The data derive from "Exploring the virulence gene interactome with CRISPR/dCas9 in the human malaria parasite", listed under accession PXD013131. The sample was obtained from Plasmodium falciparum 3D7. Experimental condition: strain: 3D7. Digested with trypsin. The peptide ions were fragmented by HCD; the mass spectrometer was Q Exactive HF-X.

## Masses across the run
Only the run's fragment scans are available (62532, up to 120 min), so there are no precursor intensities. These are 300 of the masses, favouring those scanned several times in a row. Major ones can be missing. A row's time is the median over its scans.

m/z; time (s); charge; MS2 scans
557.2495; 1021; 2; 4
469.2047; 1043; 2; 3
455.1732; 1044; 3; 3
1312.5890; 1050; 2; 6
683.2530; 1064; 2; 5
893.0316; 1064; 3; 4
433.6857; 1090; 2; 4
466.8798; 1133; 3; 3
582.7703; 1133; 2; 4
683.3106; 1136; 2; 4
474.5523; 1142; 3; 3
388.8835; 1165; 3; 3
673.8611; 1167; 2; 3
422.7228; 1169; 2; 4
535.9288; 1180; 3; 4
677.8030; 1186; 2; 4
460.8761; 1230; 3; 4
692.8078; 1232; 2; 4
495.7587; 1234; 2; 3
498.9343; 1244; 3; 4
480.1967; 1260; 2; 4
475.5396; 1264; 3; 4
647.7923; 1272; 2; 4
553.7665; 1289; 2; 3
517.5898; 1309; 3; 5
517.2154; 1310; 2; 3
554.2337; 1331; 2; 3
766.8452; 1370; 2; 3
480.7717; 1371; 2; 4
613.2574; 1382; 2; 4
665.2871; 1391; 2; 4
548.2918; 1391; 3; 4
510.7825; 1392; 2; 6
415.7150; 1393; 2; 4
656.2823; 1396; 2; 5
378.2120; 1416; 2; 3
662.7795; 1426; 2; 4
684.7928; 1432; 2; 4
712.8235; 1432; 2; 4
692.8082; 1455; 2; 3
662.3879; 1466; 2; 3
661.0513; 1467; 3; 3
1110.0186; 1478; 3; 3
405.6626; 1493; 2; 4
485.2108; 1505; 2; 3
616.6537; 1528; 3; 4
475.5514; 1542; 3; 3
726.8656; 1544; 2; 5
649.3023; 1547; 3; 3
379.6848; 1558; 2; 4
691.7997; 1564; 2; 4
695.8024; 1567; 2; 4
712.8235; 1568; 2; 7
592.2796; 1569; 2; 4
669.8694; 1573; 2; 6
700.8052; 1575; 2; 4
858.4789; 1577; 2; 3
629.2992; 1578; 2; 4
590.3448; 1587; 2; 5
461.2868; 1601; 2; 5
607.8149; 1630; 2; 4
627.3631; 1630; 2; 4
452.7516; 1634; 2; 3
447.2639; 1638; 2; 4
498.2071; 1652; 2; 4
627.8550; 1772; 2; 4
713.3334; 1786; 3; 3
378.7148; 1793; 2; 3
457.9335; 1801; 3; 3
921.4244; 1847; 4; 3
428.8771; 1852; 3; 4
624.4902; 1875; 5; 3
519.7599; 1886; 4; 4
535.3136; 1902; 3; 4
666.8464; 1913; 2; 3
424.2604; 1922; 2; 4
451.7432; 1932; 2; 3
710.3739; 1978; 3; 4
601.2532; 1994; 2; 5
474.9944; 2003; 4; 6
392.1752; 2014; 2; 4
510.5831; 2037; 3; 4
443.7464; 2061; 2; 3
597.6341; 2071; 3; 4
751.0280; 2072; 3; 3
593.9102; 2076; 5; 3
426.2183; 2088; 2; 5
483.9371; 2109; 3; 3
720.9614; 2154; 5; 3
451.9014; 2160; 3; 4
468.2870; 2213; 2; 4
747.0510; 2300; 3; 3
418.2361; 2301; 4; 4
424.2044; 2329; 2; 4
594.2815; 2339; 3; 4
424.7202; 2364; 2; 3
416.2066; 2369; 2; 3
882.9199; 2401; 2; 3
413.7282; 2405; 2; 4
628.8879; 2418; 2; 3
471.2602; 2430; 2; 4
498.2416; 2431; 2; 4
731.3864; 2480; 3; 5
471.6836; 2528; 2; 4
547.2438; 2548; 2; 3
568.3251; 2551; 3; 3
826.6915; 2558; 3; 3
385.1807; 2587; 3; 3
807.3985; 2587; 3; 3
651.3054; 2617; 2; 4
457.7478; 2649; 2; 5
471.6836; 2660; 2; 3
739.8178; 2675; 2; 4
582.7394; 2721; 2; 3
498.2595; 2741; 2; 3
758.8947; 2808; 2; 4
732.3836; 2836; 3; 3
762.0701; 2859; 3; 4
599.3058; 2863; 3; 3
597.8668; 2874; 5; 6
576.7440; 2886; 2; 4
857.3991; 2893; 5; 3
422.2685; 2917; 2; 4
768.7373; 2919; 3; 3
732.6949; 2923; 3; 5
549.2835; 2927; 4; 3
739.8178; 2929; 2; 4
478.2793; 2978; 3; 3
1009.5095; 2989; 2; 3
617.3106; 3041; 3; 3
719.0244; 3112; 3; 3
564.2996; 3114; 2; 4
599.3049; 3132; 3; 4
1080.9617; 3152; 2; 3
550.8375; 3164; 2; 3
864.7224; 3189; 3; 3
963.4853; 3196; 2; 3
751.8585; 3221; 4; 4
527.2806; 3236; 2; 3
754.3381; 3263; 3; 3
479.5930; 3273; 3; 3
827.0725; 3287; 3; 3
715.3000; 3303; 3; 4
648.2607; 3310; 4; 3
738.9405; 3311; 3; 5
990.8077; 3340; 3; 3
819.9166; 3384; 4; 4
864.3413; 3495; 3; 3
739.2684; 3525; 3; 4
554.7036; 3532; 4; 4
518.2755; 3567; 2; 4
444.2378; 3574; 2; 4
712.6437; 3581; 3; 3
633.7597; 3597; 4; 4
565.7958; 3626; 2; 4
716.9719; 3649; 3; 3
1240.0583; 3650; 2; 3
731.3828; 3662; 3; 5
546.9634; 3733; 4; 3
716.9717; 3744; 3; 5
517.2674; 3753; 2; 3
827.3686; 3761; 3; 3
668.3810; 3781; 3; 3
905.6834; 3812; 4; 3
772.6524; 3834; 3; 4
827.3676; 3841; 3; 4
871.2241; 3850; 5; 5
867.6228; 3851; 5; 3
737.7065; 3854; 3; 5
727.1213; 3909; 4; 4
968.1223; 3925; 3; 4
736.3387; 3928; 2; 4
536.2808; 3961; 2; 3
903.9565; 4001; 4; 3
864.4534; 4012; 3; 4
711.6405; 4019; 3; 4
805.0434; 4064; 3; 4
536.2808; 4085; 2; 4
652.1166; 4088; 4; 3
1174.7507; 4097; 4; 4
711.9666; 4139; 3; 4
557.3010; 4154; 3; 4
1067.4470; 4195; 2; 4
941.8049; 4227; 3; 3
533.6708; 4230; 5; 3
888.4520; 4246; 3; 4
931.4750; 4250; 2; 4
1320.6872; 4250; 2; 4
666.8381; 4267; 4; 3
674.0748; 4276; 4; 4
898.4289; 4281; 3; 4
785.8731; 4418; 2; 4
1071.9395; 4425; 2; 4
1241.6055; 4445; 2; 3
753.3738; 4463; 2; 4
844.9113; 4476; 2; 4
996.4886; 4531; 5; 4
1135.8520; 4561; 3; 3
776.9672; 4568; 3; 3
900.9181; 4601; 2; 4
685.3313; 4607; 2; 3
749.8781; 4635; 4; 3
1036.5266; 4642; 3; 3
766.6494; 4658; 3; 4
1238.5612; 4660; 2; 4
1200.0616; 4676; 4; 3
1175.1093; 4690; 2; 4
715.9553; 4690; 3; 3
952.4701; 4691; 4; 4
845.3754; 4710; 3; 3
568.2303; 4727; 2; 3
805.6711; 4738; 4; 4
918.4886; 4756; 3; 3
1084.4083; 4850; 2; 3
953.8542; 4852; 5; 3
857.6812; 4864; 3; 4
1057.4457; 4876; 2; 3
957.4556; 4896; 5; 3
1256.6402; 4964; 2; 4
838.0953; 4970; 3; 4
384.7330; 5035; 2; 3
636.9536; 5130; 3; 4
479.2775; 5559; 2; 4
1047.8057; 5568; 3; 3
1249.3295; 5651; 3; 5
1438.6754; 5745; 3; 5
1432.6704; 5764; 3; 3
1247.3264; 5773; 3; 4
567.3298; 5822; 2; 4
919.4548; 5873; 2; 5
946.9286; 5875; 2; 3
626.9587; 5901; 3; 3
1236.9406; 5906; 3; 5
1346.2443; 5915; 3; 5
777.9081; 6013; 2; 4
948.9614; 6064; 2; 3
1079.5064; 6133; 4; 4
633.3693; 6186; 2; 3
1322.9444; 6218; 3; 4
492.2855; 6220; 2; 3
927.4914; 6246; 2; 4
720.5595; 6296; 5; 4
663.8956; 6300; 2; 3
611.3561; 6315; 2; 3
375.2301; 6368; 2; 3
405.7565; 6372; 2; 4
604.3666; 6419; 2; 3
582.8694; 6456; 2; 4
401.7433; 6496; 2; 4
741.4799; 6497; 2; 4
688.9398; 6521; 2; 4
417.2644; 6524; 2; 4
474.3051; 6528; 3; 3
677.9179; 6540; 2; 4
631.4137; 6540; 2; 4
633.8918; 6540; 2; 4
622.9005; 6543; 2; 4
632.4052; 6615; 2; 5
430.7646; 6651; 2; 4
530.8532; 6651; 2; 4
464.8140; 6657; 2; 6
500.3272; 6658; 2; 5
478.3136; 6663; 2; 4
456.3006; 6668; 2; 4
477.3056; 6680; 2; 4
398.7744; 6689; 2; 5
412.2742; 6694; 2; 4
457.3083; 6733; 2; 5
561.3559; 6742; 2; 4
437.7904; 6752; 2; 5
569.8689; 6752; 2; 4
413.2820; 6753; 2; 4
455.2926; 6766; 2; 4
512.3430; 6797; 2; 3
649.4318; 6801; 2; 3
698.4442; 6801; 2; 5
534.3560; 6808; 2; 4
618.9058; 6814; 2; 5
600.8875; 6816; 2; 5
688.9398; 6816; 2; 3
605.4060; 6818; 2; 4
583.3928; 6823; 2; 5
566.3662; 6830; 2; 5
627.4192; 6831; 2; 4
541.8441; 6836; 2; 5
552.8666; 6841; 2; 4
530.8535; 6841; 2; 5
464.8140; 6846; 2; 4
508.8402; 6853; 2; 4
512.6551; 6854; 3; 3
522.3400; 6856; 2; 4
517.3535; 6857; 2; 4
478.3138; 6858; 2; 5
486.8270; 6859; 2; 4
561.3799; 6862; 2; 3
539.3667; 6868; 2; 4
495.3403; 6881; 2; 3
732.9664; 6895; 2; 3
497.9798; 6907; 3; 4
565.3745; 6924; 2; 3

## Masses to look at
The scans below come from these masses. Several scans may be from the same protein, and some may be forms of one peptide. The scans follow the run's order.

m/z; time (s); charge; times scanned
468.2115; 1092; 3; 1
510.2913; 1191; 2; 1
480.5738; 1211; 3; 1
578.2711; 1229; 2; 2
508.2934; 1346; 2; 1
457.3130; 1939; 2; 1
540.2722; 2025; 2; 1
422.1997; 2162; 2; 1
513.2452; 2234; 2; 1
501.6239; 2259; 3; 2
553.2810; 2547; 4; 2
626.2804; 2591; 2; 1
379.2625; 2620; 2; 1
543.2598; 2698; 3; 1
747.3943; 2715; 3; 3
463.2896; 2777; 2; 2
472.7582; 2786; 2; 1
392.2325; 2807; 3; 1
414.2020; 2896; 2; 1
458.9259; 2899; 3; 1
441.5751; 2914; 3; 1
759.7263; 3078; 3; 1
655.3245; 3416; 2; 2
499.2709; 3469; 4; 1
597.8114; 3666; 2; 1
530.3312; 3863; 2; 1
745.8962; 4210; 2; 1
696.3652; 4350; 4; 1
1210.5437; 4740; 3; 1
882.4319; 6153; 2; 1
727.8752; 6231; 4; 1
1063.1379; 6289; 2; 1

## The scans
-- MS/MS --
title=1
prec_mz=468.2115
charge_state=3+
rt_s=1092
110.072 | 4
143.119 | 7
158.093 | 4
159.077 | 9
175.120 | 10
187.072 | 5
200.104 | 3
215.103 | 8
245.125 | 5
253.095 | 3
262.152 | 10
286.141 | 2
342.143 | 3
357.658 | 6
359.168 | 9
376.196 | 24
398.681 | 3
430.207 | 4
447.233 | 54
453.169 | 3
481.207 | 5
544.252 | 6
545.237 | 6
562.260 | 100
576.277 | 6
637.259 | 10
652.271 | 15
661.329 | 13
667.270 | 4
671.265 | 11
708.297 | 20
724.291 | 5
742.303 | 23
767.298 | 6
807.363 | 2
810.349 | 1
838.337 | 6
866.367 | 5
ID: none found

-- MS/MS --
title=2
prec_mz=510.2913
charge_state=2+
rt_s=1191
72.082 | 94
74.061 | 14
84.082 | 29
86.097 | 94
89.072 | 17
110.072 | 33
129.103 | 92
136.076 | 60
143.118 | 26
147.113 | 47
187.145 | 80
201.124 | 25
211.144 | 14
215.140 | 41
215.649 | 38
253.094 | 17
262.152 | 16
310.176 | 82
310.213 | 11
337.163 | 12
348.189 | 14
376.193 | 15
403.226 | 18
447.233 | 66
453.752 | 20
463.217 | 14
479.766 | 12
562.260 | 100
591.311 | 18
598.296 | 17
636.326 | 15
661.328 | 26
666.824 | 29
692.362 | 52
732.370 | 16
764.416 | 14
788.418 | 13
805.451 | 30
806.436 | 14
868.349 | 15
ID: LTITKDNSK
Est. probability: 0.99
Annotated peaks:
imm(T): 74.061
imm(K-NH3): 84.082
imm(L/I): 86.097
y1-H2O: 129.103
y1: 147.113
a2: 187.145
b2: 215.140
b3-H2O: 310.213
y3: 348.189
y7 2+: 403.226
y8 2+: 453.752
y4: 463.217
y5: 591.311
y6: 692.362
y7-NH3: 788.418
y7: 805.451

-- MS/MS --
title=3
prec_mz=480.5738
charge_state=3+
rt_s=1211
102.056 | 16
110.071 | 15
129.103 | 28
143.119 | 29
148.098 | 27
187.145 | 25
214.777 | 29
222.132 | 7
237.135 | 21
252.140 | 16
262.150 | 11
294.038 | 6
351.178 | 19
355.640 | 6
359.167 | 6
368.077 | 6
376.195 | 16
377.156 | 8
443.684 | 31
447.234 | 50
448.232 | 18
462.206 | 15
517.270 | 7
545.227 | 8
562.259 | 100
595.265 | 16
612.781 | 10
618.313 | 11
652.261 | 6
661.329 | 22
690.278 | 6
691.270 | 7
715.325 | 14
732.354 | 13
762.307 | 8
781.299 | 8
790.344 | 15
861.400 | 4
ID: VHNPM[+15.9949]INTNQQK
Est. probability: 0.99
Annotated peaks:
imm(H): 110.071
y1-H2O: 129.103
b2: 237.135
b3: 351.178
b4: 448.232
y4: 517.270
b5: 595.265
y5: 618.313
y6-NH3: 715.325
y6: 732.354

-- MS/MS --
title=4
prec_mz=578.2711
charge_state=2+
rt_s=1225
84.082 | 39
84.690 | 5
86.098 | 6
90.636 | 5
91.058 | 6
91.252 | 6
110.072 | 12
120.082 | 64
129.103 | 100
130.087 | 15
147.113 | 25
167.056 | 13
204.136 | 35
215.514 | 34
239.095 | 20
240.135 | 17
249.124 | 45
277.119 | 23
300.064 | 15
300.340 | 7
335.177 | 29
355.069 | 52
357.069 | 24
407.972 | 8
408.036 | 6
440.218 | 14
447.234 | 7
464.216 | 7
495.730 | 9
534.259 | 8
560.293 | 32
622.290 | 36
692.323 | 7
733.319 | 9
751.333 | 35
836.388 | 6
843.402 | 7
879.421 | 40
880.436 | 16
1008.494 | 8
ID: FEKESAEMGK
Est. probability: 0.99
Annotated peaks:
imm(K-NH3): 84.082
imm(F): 120.082
y1-H2O: 129.103
y1-NH3: 130.087
y1: 147.113
y2: 204.136
a2: 249.124
b2: 277.119
y3: 335.177
y8 2+: 440.218
y4: 464.216
y9-H2O 2+: 495.730
b4: 534.259
y6: 622.290
b6: 692.323
y7-H2O: 733.319
y7: 751.333
y8: 879.421

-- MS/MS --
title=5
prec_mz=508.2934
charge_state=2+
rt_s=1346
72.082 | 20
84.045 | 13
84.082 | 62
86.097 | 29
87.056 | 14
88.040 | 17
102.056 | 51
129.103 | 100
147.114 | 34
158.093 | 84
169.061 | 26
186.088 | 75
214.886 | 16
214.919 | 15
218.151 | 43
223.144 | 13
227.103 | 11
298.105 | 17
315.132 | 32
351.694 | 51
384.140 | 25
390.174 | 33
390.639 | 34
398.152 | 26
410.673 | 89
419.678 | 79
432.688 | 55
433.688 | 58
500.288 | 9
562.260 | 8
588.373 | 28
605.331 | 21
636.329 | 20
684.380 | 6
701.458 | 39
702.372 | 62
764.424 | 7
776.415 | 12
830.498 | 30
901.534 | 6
ID: NAELIKEAK
Est. probability: 0.99
Annotated peaks:
imm(E-H2O): 84.045
imm(K-NH3): 84.082
imm(L/I): 86.097
a1: 87.056
imm(E): 102.056
y1-H2O: 129.103
y1: 147.114
a2: 158.093
b2-NH3: 169.061
b2: 186.088
y2: 218.151
b3-NH3: 298.105
b3: 315.132
y5: 588.373
y6: 701.458
y7: 830.498
y8: 901.534

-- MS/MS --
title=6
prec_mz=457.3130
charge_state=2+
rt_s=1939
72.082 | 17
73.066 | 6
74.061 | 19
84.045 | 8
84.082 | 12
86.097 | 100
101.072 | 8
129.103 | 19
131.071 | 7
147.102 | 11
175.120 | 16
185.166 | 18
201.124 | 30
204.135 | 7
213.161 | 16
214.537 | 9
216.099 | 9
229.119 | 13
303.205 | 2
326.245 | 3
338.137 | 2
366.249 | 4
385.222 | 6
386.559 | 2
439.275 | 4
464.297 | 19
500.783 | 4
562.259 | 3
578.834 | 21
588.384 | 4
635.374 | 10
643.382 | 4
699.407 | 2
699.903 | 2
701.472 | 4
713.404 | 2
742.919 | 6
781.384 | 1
ID: VLLVSVKR
Est. probability: 0.85
Annotated peaks:
imm(V): 72.082
imm(K-NH3): 84.082
imm(L/I): 86.097
y1: 175.120
a2: 185.166
b2: 213.161
b3: 326.245
y5: 588.384
y6: 701.472

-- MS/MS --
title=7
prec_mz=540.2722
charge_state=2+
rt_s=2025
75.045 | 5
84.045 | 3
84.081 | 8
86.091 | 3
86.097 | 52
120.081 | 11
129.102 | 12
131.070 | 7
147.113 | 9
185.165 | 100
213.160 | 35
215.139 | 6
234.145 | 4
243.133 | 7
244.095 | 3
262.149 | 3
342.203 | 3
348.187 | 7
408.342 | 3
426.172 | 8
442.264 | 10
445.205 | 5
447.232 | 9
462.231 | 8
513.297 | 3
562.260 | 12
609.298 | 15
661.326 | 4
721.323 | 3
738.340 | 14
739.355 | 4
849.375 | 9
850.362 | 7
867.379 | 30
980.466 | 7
ID: VLEEFNNSK
Est. probability: 0.99
Annotated peaks:
imm(E-H2O): 84.045
imm(K-NH3): 84.081
imm(L/I): 86.097
imm(F): 120.081
y1-H2O: 129.102
y1: 147.113
a2: 185.165
b2: 213.160
int(LE-CO): 215.139
y2: 234.145
int(LE): 243.133
b3: 342.203
y3: 348.187
y4-NH3: 445.205
y4: 462.231
y5: 609.298
y6: 738.340
y7-H2O: 849.375
y7-NH3: 850.362
y7: 867.379
y8: 980.466

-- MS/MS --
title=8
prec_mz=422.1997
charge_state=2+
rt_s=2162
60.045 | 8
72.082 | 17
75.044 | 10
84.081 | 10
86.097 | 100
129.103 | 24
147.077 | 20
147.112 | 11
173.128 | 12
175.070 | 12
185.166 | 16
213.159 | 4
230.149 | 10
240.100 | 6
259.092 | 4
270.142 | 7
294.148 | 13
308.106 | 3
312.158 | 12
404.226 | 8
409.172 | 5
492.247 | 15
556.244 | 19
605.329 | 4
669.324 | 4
ID: SSIFDM[+15.9949]K
Est. probability: 0.99
Annotated peaks:
a1: 60.045
imm(K-NH3): 84.081
imm(L/I): 86.097
y1-H2O: 129.103
a2: 147.077
y1: 147.112
b2: 175.070
y2-CH4SO: 230.149
b3-H2O: 270.142
y2: 294.148
y3: 409.172
y4: 556.244
y5-CH4SO: 605.329
y5: 669.324

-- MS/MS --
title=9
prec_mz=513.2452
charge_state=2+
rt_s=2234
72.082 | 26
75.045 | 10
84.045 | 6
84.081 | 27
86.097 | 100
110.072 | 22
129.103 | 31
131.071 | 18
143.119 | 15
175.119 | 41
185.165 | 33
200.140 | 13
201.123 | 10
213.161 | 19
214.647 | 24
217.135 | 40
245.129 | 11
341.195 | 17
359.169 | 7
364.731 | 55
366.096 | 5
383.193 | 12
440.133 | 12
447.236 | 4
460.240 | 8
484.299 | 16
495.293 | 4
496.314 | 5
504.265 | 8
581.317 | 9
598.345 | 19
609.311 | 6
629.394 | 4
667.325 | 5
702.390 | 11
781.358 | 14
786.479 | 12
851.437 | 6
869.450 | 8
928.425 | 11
ID: PFNYYHGK
Est. probability: 0.85
Annotated peaks:
imm(K-NH3): 84.081
imm(H): 110.072
y1-H2O: 129.103
a2: 217.135
b2: 245.129
y3: 341.195
b3: 359.169
y4: 504.265
y5: 667.325
y6: 781.358
y7: 928.425

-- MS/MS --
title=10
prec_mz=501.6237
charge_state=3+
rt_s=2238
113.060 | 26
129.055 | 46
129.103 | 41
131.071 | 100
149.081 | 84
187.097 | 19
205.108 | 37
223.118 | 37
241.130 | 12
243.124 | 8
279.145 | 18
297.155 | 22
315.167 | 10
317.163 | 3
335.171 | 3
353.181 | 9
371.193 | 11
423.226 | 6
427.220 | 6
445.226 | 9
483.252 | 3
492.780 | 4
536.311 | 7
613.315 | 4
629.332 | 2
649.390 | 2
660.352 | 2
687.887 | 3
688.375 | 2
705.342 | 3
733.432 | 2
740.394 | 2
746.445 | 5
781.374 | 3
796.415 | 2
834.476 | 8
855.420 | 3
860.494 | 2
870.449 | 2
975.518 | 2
ID: KTGIKDNPLIFEK
Est. probability: 0.90
Annotated peaks:
y1-H2O: 129.103
y3: 423.226
y4: 536.311
y5: 649.390
y12 2+: 687.887
b7-NH3: 740.394
y6: 746.445
y7: 860.494
y8: 975.518

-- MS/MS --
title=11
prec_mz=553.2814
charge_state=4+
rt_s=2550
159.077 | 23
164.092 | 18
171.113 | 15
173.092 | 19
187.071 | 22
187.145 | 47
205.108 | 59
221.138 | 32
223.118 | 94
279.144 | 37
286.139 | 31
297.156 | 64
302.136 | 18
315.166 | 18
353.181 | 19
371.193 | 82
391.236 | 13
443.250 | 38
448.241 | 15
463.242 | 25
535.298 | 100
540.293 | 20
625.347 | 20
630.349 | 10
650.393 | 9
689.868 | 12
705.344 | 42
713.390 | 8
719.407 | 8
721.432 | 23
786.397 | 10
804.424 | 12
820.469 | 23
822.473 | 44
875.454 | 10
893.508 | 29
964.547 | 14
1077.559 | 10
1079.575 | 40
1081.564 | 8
ID: unknown
Part of the spectrum fits: TLKGETTTEAVDAATAEKVFK (4+), giving b6 630.349, y7 822.473, y8 893.508, y9 964.547, y10 1079.575

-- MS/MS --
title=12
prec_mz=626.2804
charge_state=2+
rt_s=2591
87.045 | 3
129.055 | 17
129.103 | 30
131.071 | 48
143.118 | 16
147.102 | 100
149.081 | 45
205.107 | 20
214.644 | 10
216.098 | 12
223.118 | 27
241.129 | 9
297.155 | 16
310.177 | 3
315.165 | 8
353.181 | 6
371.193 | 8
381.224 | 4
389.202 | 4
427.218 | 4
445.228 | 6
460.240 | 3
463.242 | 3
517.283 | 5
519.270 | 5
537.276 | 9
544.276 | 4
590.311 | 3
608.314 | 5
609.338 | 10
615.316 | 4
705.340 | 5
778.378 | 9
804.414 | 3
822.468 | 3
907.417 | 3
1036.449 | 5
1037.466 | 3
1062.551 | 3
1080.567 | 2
ID: TNEEYASFYK
Est. probability: 0.90
Annotated peaks:
y1-H2O: 129.103
b2: 216.098
y2: 310.177
y4: 544.276
y5: 615.316
y6: 778.378
y7: 907.417
y8: 1036.449

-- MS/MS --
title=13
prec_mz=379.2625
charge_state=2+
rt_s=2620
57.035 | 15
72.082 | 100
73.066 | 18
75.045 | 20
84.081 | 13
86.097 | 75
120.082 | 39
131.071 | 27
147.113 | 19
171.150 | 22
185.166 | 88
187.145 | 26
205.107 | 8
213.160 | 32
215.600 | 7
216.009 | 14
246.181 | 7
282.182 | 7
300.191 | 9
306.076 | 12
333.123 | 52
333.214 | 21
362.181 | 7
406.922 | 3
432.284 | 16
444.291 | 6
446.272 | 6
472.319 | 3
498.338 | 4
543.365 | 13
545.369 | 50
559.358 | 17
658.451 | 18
Relative to scan 6, the neutral mass is about 156.10 Da lighter. Recurring here: that scan's b2. Shifted by that mass: that scan's y5 to 432.284 (y4 here), y6 to 545.369 (y5 here).
ID: VLLVSVK
Est. probability: 0.99
Annotated peaks:
imm(V): 72.082
imm(K-NH3): 84.081
imm(L/I): 86.097
y1: 147.113
a2: 185.166
b2: 213.160
y2: 246.181
int(LVS-H2O): 282.182
int(LVS): 300.191
y3: 333.214
y4: 432.284
y5: 545.369
y6: 658.451

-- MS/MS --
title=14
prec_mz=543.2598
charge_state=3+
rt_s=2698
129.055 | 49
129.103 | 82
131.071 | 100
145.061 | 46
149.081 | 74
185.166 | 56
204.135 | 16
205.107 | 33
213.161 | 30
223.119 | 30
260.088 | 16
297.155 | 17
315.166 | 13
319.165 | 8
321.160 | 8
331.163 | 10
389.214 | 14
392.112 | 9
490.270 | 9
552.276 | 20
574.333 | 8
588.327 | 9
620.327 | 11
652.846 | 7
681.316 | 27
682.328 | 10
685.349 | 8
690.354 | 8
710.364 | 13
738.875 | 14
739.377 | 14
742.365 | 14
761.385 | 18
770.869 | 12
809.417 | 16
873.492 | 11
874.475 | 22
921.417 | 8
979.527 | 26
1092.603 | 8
ID: SGDEM[+15.9949]IGLKEYVDR
Est. probability: 0.99
Annotated peaks:
b2: 145.061
b3: 260.088
y3: 389.214
int(DEM[+15.9949]): 392.112
y8 2+: 490.270
y4: 552.276
y10-CH4SO 2+: 588.327
y10 2+: 620.327
y5: 681.316
y12-CH4SO 2+: 710.364
y13-CH4SO 2+: 738.875
y13-CH4SO 2+ 13C: 739.377
y12 2+: 742.365
y13 2+: 770.869
y6: 809.417
y8: 979.527
y9: 1092.603

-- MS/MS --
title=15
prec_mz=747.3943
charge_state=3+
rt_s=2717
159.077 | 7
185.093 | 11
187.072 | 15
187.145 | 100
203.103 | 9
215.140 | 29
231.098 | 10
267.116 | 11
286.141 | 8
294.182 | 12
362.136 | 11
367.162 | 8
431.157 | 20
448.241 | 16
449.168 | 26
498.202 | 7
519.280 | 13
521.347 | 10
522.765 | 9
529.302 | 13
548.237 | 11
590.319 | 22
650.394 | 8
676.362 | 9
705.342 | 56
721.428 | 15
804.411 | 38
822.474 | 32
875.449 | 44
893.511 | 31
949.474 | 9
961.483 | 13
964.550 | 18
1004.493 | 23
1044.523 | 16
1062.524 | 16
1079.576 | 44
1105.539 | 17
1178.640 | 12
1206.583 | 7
ID: TLKGETTTETVDAATAEKVFK
Est. probability: 0.75
Annotated peaks:
int(GE-CO): 159.077
int(TT-H2O): 185.093
int(GE): 187.072
a2: 187.145
int(TT): 203.103
b2: 215.140
int(ET): 231.098
int(VDA): 286.141
y2: 294.182
y4: 521.347
b10-H2O 2+: 522.765
b5: 529.302
y5: 650.394
y6: 721.428
y7: 822.474
y8: 893.511
y18 2+: 949.474
b9: 961.483
y9: 964.550
b10-H2O: 1044.523
b10: 1062.524
y10: 1079.576
y11: 1178.640

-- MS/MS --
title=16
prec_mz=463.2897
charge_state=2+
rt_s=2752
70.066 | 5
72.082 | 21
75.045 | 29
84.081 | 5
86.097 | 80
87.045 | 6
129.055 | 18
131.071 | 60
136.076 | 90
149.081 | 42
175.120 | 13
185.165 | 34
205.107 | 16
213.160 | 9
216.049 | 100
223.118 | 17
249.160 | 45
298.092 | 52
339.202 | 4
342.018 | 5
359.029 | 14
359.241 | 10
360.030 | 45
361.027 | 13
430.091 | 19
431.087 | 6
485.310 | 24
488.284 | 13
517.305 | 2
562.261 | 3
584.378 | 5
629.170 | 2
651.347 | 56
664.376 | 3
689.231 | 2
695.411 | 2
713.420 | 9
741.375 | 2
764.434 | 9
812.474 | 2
ID: IVEVPQIK
Est. probability: 0.98
Annotated peaks:
imm(P): 70.066
imm(V): 72.082
imm(K-NH3): 84.081
imm(L/I): 86.097
a2: 185.165
b2: 213.160
int(PQI): 339.202
y4: 485.310
y5: 584.378
y6-H2O: 695.411
y6: 713.420

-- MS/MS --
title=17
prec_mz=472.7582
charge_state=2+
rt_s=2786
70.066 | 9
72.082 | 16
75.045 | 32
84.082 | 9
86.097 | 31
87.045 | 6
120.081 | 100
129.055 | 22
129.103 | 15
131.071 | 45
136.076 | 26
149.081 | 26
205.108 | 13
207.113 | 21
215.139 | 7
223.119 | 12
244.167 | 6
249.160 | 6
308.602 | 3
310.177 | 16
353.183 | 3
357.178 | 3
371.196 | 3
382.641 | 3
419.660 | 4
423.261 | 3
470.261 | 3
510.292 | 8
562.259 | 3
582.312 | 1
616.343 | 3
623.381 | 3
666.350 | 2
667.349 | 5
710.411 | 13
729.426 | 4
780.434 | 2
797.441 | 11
ID: FSSISIYK
Est. probability: 0.99
Annotated peaks:
imm(K-NH3): 84.082
imm(L/I): 86.097
imm(F): 120.081
y1-H2O: 129.103
imm(Y): 136.076
a2: 207.113
y2: 310.177
y3: 423.261
y4: 510.292
y5: 623.381
y6: 710.411
y7: 797.441

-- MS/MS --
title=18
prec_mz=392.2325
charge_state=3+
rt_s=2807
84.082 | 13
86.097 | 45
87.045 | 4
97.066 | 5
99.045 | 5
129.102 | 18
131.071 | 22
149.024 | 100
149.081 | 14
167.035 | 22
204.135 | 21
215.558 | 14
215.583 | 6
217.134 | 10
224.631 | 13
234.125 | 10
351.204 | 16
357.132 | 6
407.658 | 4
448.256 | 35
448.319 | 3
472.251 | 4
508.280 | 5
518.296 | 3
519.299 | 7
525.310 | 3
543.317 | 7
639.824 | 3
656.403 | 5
ID: VKDISLAPFGK
Est. probability: 0.99
Annotated peaks:
imm(K-NH3): 84.082
imm(L/I): 86.097
y1-H2O: 129.102
y2: 204.135
y4 2+: 224.631
y3: 351.204
y4: 448.256
y5: 519.299
b5-H2O: 525.310
b5: 543.317
b6: 656.403

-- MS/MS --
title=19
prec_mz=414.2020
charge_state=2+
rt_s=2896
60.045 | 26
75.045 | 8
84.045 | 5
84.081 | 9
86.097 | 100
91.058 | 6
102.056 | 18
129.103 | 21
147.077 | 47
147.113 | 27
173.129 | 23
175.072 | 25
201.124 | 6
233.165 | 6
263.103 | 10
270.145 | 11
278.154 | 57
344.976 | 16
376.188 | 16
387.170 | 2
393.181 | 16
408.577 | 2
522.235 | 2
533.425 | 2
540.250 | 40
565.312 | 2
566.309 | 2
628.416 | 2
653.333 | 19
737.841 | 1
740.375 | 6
Relative to scan 8, the neutral mass is about 16.00 Da lighter. Shared peaks include that scan's b2 and y1. Shifted by that mass: that scan's y2 to 278.154, y3 to 393.181, y4 to 540.250, y5 to 653.333.
ID: SSIFDMK
Est. probability: 0.99
Annotated peaks:
a1: 60.045
imm(K-NH3): 84.081
imm(L/I): 86.097
y1-H2O: 129.103
a2: 147.077
y1: 147.113
int(SI-CO): 173.129
b2: 175.072
int(SI): 201.124
int(FD): 263.103
b3-H2O: 270.145
y2: 278.154
int(IFD): 376.188
y3: 393.181
y4-H2O: 522.235
y4: 540.250
y5: 653.333

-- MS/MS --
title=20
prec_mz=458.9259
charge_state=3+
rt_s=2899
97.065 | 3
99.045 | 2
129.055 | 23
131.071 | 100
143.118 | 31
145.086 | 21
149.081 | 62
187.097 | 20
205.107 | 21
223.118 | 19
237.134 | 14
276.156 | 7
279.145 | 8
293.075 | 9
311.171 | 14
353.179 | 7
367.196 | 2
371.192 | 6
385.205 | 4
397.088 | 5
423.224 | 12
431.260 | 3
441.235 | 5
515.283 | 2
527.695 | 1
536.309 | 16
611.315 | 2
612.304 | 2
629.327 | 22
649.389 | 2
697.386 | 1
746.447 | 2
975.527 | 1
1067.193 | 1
Compared with scan 10, this peptide measures about 128.09 Da lighter. The peaks in common include scan 10's y3, y4, y5 and y6.
ID: TGIKDNPLIFEK
Est. probability: 0.99
Annotated peaks:
y2: 276.156
y3: 423.224
b5: 515.283
y4: 536.309
b6-H2O: 611.315
b6-NH3: 612.304
b6: 629.327
y5: 649.389
y6: 746.447

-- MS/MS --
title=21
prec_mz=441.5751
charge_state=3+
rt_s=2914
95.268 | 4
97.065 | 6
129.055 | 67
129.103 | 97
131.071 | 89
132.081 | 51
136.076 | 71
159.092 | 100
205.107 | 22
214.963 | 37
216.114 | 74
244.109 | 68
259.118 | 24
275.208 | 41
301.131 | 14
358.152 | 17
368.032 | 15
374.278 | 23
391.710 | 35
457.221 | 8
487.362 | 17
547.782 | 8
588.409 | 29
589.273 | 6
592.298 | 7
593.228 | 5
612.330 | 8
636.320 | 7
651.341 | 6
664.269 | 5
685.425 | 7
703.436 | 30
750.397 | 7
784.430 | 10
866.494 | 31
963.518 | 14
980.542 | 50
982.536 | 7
ID: VGWNYDTLVKK
Est. probability: 0.99
Annotated peaks:
a2: 129.103
imm(Y): 136.076
imm(W): 159.092
int(GW-CO): 216.114
int(GW): 244.109
y2: 275.208
int(WN): 301.131
int(GWN): 358.152
y3: 374.278
b4: 457.221
y4: 487.362
y5: 588.409
y10 2+: 612.330
y6-H2O: 685.425
y6: 703.436
y7: 866.494
y8-NH3: 963.518
y8: 980.542

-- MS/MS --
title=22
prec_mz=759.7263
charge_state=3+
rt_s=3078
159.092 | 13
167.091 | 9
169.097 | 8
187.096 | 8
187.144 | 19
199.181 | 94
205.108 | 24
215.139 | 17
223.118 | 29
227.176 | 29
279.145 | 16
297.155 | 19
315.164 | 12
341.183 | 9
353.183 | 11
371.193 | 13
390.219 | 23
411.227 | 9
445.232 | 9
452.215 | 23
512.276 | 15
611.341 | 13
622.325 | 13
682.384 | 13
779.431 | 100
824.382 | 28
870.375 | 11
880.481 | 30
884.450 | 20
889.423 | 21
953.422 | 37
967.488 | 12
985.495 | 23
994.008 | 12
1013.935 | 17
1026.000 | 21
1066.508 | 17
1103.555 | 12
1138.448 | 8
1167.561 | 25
ID: IIPDKTNNTLTIEDSGIGM[+15.9949]TK
Est. probability: 0.90
Annotated peaks:
a2: 199.181
b2: 227.176
int(SGIG): 315.164
int(PDK): 341.183
y4: 452.215
y6: 622.325
y8: 824.382
y9-CH4SO: 889.423
y9: 953.422
y19-CH4SO 2+: 994.008
y19 2+: 1026.000
y10: 1066.508
y11-CH4SO: 1103.555
y11: 1167.561

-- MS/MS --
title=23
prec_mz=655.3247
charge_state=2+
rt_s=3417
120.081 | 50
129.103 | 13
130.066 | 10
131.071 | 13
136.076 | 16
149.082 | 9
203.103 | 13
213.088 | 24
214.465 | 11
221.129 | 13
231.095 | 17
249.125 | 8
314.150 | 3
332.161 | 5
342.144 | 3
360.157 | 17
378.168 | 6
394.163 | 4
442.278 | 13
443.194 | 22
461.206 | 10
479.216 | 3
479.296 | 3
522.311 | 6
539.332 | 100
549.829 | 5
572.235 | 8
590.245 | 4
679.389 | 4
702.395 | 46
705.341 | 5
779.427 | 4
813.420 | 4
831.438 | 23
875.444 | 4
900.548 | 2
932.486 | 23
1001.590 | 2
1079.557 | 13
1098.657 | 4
ID: ETFTEYPPLGR
Est. probability: 0.99
Annotated peaks:
imm(F): 120.081
imm(Y): 136.076
a2: 203.103
b2-H2O: 213.088
int(TF-CO): 221.129
int(TF): 249.125
b3-H2O: 360.157
b3: 378.168
int(TEY): 394.163
y4: 442.278
b4-H2O: 461.206
b4: 479.216
y5: 539.332
b5-H2O: 590.245
y6: 702.395
y7-H2O: 813.420
y7: 831.438
y8: 932.486
y9: 1079.557

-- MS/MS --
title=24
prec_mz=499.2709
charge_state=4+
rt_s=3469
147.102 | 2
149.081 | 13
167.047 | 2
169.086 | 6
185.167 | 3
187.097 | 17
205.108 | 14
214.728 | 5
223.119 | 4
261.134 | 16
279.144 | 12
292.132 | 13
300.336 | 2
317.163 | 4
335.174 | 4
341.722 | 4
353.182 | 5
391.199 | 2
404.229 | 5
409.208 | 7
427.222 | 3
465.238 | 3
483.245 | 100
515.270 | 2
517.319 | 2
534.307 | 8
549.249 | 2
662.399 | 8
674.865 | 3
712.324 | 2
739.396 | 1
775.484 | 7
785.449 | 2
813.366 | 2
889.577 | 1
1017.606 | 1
ID: FKQIEDSEEIIKYVPR
Est. probability: 0.90
Annotated peaks:
b3: 404.229
b4: 517.319
y4: 534.307
y5: 662.399
y11 2+: 674.865
y6: 775.484
y8: 1017.606

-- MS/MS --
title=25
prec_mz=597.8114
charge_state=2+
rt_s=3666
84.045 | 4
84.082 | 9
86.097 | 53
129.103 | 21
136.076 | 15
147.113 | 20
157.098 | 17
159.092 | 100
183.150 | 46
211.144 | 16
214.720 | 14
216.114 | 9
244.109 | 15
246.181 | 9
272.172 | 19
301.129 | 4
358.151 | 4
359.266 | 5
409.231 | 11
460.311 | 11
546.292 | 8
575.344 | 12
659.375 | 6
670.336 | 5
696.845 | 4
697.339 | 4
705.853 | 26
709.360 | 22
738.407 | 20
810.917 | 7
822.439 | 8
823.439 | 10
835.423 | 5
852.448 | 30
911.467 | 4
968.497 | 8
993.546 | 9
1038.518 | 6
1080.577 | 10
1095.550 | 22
Compared with scan 21, this peptide measures about 128.10 Da lighter. Shifted by that mass: scan 21's y2 to 147.113 (y1 here), y3 to 246.181 (y2 here), y4 to 359.266 (y3 here), y5 to 460.311 (y4 here), y6 to 575.344 (y5 here).
ID: VGWNYDTLVK
Est. probability: 0.99
Annotated peaks:
imm(K-NH3): 84.082
imm(L/I): 86.097
a2: 129.103
imm(Y): 136.076
y1: 147.113
b2: 157.098
imm(W): 159.092
int(GW-CO): 216.114
int(GW): 244.109
y2: 246.181
int(WN): 301.129
int(GWN): 358.151
y3: 359.266
y4: 460.311
y5: 575.344
y6: 738.407
y7-NH3: 835.423
y7: 852.448
y8: 1038.518
y9: 1095.550

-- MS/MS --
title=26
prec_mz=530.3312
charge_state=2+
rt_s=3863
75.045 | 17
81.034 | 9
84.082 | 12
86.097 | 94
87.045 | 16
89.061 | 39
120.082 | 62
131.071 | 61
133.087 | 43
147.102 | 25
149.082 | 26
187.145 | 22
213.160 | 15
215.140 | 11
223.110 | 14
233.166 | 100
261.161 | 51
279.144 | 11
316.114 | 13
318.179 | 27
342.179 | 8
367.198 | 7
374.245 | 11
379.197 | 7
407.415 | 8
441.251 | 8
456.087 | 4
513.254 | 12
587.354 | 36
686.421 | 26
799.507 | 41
ID: FILVGGNLVK
Est. probability: 0.55
Annotated peaks:
imm(K-NH3): 84.082
imm(L/I): 86.097
imm(F): 120.082
int(LV): 213.160
a2: 233.166
b2: 261.161
int(GGNL): 342.179
b3: 374.245
b6: 587.354
y7: 686.421
y8: 799.507

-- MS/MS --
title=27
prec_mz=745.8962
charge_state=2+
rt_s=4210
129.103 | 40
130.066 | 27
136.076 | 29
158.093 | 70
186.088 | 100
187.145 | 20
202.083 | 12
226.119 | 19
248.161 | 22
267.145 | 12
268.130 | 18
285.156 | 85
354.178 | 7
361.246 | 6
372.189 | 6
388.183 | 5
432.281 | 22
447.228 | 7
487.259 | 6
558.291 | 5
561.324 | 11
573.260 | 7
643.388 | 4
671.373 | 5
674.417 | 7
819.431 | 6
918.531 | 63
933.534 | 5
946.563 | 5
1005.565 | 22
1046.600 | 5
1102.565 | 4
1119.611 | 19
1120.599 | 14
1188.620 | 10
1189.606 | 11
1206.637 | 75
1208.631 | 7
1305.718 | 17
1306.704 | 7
ID: NAVSNSPFLEALTK
Est. probability: 0.99
Annotated peaks:
y1-H2O: 129.103
a2: 158.093
b2: 186.088
int(SN): 202.083
y2: 248.161
b3-H2O: 267.145
b3-NH3: 268.130
b3: 285.156
b4-H2O: 354.178
y3: 361.246
b4: 372.189
int(VSNS): 388.183
y4: 432.281
int(PFLE): 487.259
int(PFLEA): 558.291
y5: 561.324
b6: 573.260
y6: 674.417
y8: 918.531
y9: 1005.565
y10: 1119.611
y11-H2O: 1188.620
y11-NH3: 1189.606
y11: 1206.637
y12: 1305.718

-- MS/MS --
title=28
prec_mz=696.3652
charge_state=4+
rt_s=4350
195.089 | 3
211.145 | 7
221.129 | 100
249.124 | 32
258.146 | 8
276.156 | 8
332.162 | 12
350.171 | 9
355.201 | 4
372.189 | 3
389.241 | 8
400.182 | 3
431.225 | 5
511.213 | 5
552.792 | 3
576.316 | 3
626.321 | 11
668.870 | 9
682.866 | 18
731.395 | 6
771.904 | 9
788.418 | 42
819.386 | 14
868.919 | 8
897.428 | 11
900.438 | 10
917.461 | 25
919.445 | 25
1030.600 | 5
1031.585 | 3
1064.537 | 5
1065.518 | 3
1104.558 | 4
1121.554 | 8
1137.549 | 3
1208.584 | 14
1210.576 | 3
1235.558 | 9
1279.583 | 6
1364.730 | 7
ID: KVGYQADKVDFIPISGFEGDNLIEK
Est. probability: 0.99
Annotated peaks:
b2-NH3: 211.145
y2-H2O: 258.146
y2: 276.156
int(PISG): 355.201
y3: 389.241
int(GDNL): 400.182
b4-NH3: 431.225
b10 2+: 552.792
b5: 576.316
b11 2+: 626.321
b12 2+: 682.866
y6: 731.395
y7: 788.418
y8-NH3: 900.438
y8: 917.461
y9: 1064.537
y10: 1121.554
y11: 1208.584
b12: 1364.730

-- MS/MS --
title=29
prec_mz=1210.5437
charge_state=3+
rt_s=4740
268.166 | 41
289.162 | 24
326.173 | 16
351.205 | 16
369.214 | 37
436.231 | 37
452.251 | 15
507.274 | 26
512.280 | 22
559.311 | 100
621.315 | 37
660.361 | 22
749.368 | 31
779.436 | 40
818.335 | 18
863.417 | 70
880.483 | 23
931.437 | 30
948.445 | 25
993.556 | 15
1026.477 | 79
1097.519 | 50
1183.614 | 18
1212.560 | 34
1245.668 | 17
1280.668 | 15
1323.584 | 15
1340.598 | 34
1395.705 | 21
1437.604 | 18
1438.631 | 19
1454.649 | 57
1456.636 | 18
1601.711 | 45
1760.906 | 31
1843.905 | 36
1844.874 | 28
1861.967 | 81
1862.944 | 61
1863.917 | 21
ID: YSLDQNNIYQQANSFNQFNENAYNQNAFNR
Est. probability: 0.90
Annotated peaks:
y2: 289.162
y3: 436.231
y4: 507.274
y5: 621.315
y6: 749.368
b7-NH3: 818.335
y7: 863.417
b8: 948.445
y8: 1026.477
y9: 1097.519
y11-NH3: 1323.584
y11: 1340.598
y12-NH3: 1437.604
y12: 1454.649
y13: 1601.711

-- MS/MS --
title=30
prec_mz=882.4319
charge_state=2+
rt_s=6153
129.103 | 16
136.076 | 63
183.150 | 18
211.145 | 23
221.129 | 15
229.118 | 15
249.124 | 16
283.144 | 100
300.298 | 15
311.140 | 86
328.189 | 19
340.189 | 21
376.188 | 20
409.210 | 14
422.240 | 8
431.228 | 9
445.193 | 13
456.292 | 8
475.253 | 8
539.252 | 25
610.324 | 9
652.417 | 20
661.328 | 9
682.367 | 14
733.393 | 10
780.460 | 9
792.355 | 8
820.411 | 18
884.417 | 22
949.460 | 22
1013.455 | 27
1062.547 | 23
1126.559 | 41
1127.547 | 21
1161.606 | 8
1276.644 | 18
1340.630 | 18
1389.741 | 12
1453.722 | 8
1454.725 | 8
ID: YFLDVLESDLM[+15.9949]QFK
Est. probability: 0.85
Alternatives: YFLDVLESDLMQYK (confidence 0.15)
The fragments do not clearly separate these candidates.
Annotated peaks (first sequence):
y1-H2O: 129.103
imm(Y): 136.076
int(LD): 229.118
a2: 283.144
b2: 311.140
int(LDV): 328.189
int(FLD): 376.188
y3: 422.240
int(LESD): 445.193
int(FLDV): 475.253
b4: 539.252
y5: 682.367
b6-H2O: 733.393
y7: 884.417
b8-H2O: 949.460
y8: 1013.455
y9-CH4SO: 1062.547
y9: 1126.559
y11-CH4SO: 1276.644
y11: 1340.630
y12: 1453.722
y12 13C: 1454.725

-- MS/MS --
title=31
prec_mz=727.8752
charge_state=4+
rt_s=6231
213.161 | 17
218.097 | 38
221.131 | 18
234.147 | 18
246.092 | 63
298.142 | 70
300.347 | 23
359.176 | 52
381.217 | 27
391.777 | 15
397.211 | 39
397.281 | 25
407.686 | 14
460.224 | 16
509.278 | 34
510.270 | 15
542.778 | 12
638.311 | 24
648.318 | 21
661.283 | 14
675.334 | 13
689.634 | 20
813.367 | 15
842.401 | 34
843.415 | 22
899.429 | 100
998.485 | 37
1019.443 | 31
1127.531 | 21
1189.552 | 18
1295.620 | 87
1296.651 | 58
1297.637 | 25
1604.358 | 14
ID: NMITGTSQADVALLVVPAEVGGFEGAFSK
Est. probability: 0.99
Annotated peaks:
int(LV): 213.161
a2: 218.097
y2: 234.147
b2: 246.092
int(PAE): 298.142
b3: 359.176
y3: 381.217
int(VPAE): 397.211
int(VALL): 397.281
b4: 460.224
y5: 509.278
y6: 638.311
y13 2+: 648.318
y8: 842.401
y9: 899.429
y10: 998.485
b10: 1019.443
y11: 1127.531
b12: 1189.552
y13: 1295.620

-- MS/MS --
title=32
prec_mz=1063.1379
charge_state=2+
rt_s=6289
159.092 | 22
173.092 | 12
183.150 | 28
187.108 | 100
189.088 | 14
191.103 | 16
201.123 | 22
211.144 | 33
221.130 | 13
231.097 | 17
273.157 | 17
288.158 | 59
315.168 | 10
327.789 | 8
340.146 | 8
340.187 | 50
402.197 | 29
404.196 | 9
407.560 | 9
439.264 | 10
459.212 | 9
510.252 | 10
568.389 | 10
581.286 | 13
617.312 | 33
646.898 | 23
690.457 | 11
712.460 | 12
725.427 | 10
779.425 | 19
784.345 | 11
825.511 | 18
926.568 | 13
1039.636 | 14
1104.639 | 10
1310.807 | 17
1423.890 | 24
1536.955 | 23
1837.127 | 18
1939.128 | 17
ID: no reliable match

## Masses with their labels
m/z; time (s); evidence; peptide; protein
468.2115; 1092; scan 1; unknown; -
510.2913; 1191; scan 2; LTITKDNSK; -
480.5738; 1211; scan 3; VHNPM[+15.9949]INTNQQK; 40S ribosomal protein S17, putative (Q8I502)
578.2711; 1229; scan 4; FEKESAEMGK; Elongation factor 1-alpha (Q8I0P6)
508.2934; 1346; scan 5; NAELIKEAK; 60S ribosomal protein L21 (Q8ILK3)
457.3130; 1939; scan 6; VLLVSVKR; ALBA4
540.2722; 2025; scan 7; VLEEFNNSK; 60S ribosomal protein L14, putative (Q8ILE8)
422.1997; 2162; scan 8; SSIFDM[+15.9949]K; Glyceraldehyde-3-phosphate dehydrogenase (Q8IKK7)
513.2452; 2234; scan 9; PFNYYHGK; 60S ribosomal protein L21 (Q8ILK3)
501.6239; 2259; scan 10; KTGIKDNPLIFEK; 60S ribosomal protein L7a (Q8ILL2)
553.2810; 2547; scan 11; unknown; -
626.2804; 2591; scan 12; TNEEYASFYK; Heat shock protein 90 (Q8IC05)
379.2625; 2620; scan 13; VLLVSVK; ALBA4
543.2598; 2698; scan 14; SGDEM[+15.9949]IGLKEYVDR; Heat shock protein 90 (Q8IC05)
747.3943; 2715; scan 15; TLKGETTTETVDAATAEKVFK (uncertain); -
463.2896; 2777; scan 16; IVEVPQIK; Inner membrane complex protein 1g, putative (Q8I3K7)
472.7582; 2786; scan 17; FSSISIYK; Inner membrane complex protein 1g, putative (Q8I3K7)
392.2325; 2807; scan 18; VKDISLAPFGK; PFE1050w
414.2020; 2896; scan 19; SSIFDMK; Glyceraldehyde-3-phosphate dehydrogenase (Q8IKK7)
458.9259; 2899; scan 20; TGIKDNPLIFEK; 60S ribosomal protein L7a (Q8ILL2)
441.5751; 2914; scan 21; VGWNYDTLVKK; 60S ribosomal protein L13, putative (Q8IJZ7)
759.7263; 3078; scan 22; IIPDKTNNTLTIEDSGIGM[+15.9949]TK; Heat shock protein 90 (Q8IC05)
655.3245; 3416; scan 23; ETFTEYPPLGR; Elongation factor 1-alpha (Q8I0P6)
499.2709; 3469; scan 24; FKQIEDSEEIIKYVPR; Inner membrane complex protein 1c, putative (Q8IK01)
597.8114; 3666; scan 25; VGWNYDTLVK; 60S ribosomal protein L13, putative (Q8IJZ7)
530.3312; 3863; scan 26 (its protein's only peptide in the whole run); FILVGGNLVK (uncertain); Rab GDP dissociation inhibitor (Q8I501), if the peptide is right (rests on one peptide)
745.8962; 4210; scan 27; NAVSNSPFLEALTK; Heat shock protein 90 (Q8IC05)
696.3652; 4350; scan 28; KVGYQADKVDFIPISGFEGDNLIEK; Elongation factor 1-alpha (Q8I0P6)
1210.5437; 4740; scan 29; YSLDQNNIYQQANSFNQFNENAYNQNAFNR; Inner membrane complex protein 1c, putative (Q8IK01)
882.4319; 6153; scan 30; YFLDVLESDLM[+15.9949]QFK; MSP1
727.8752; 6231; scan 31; NMITGTSQADVALLVVPAEVGGFEGAFSK; Elongation factor 1-alpha (Q8I0P6)
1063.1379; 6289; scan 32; unknown; -

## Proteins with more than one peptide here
- Scans 4, 23, 28 and 31: 4 peptides of Elongation factor 1-alpha (PF3D7_1357000, Q8I0P6). These scans cover residues 42-51, 101-129, 178-202 and 399-409 of its 443 residues.
- Scans 5 and 9: 2 peptides of 60S ribosomal protein L21 (PF3D7_1426000, Q8ILK3). These scans cover residues 54-61 and 113-121 of its 161 residues.
- Scans 6 and 13: 2 peptides of DNA/RNA-binding protein ALBA4 (ALBA4, A0A5K1K8Y8). These scans cover residues 24-31 of its 372 residues.
- Scans 10 and 20: 2 peptides of 60S ribosomal protein L7a (PF3D7_1424400, Q8ILL2). These scans cover residues 36-48 of its 283 residues.
- Scans 12, 14, 22 and 27: 4 peptides of Heat shock protein 90 (PF3D7_0708400, Q8IC05). These scans cover residues 66-86, 324-333, 489-502 and 519-532 of its 745 residues.
- Scans 16 and 17: 2 peptides of Inner membrane complex protein 1g, putative (PF3D7_0525800, Q8I3K7). These scans cover residues 60-67 and 266-273 of its 300 residues.
- Scans 21 and 25: 2 peptides of 60S ribosomal protein L13, putative (PF3D7_1004000, Q8IJZ7). These scans cover residues 144-154 of its 202 residues.
- Scans 24 and 29: 2 peptides of Inner membrane complex protein 1c, putative (PF3D7_1003600, Q8IK01). These scans cover residues 140-155 and 178-207 of its 281 residues.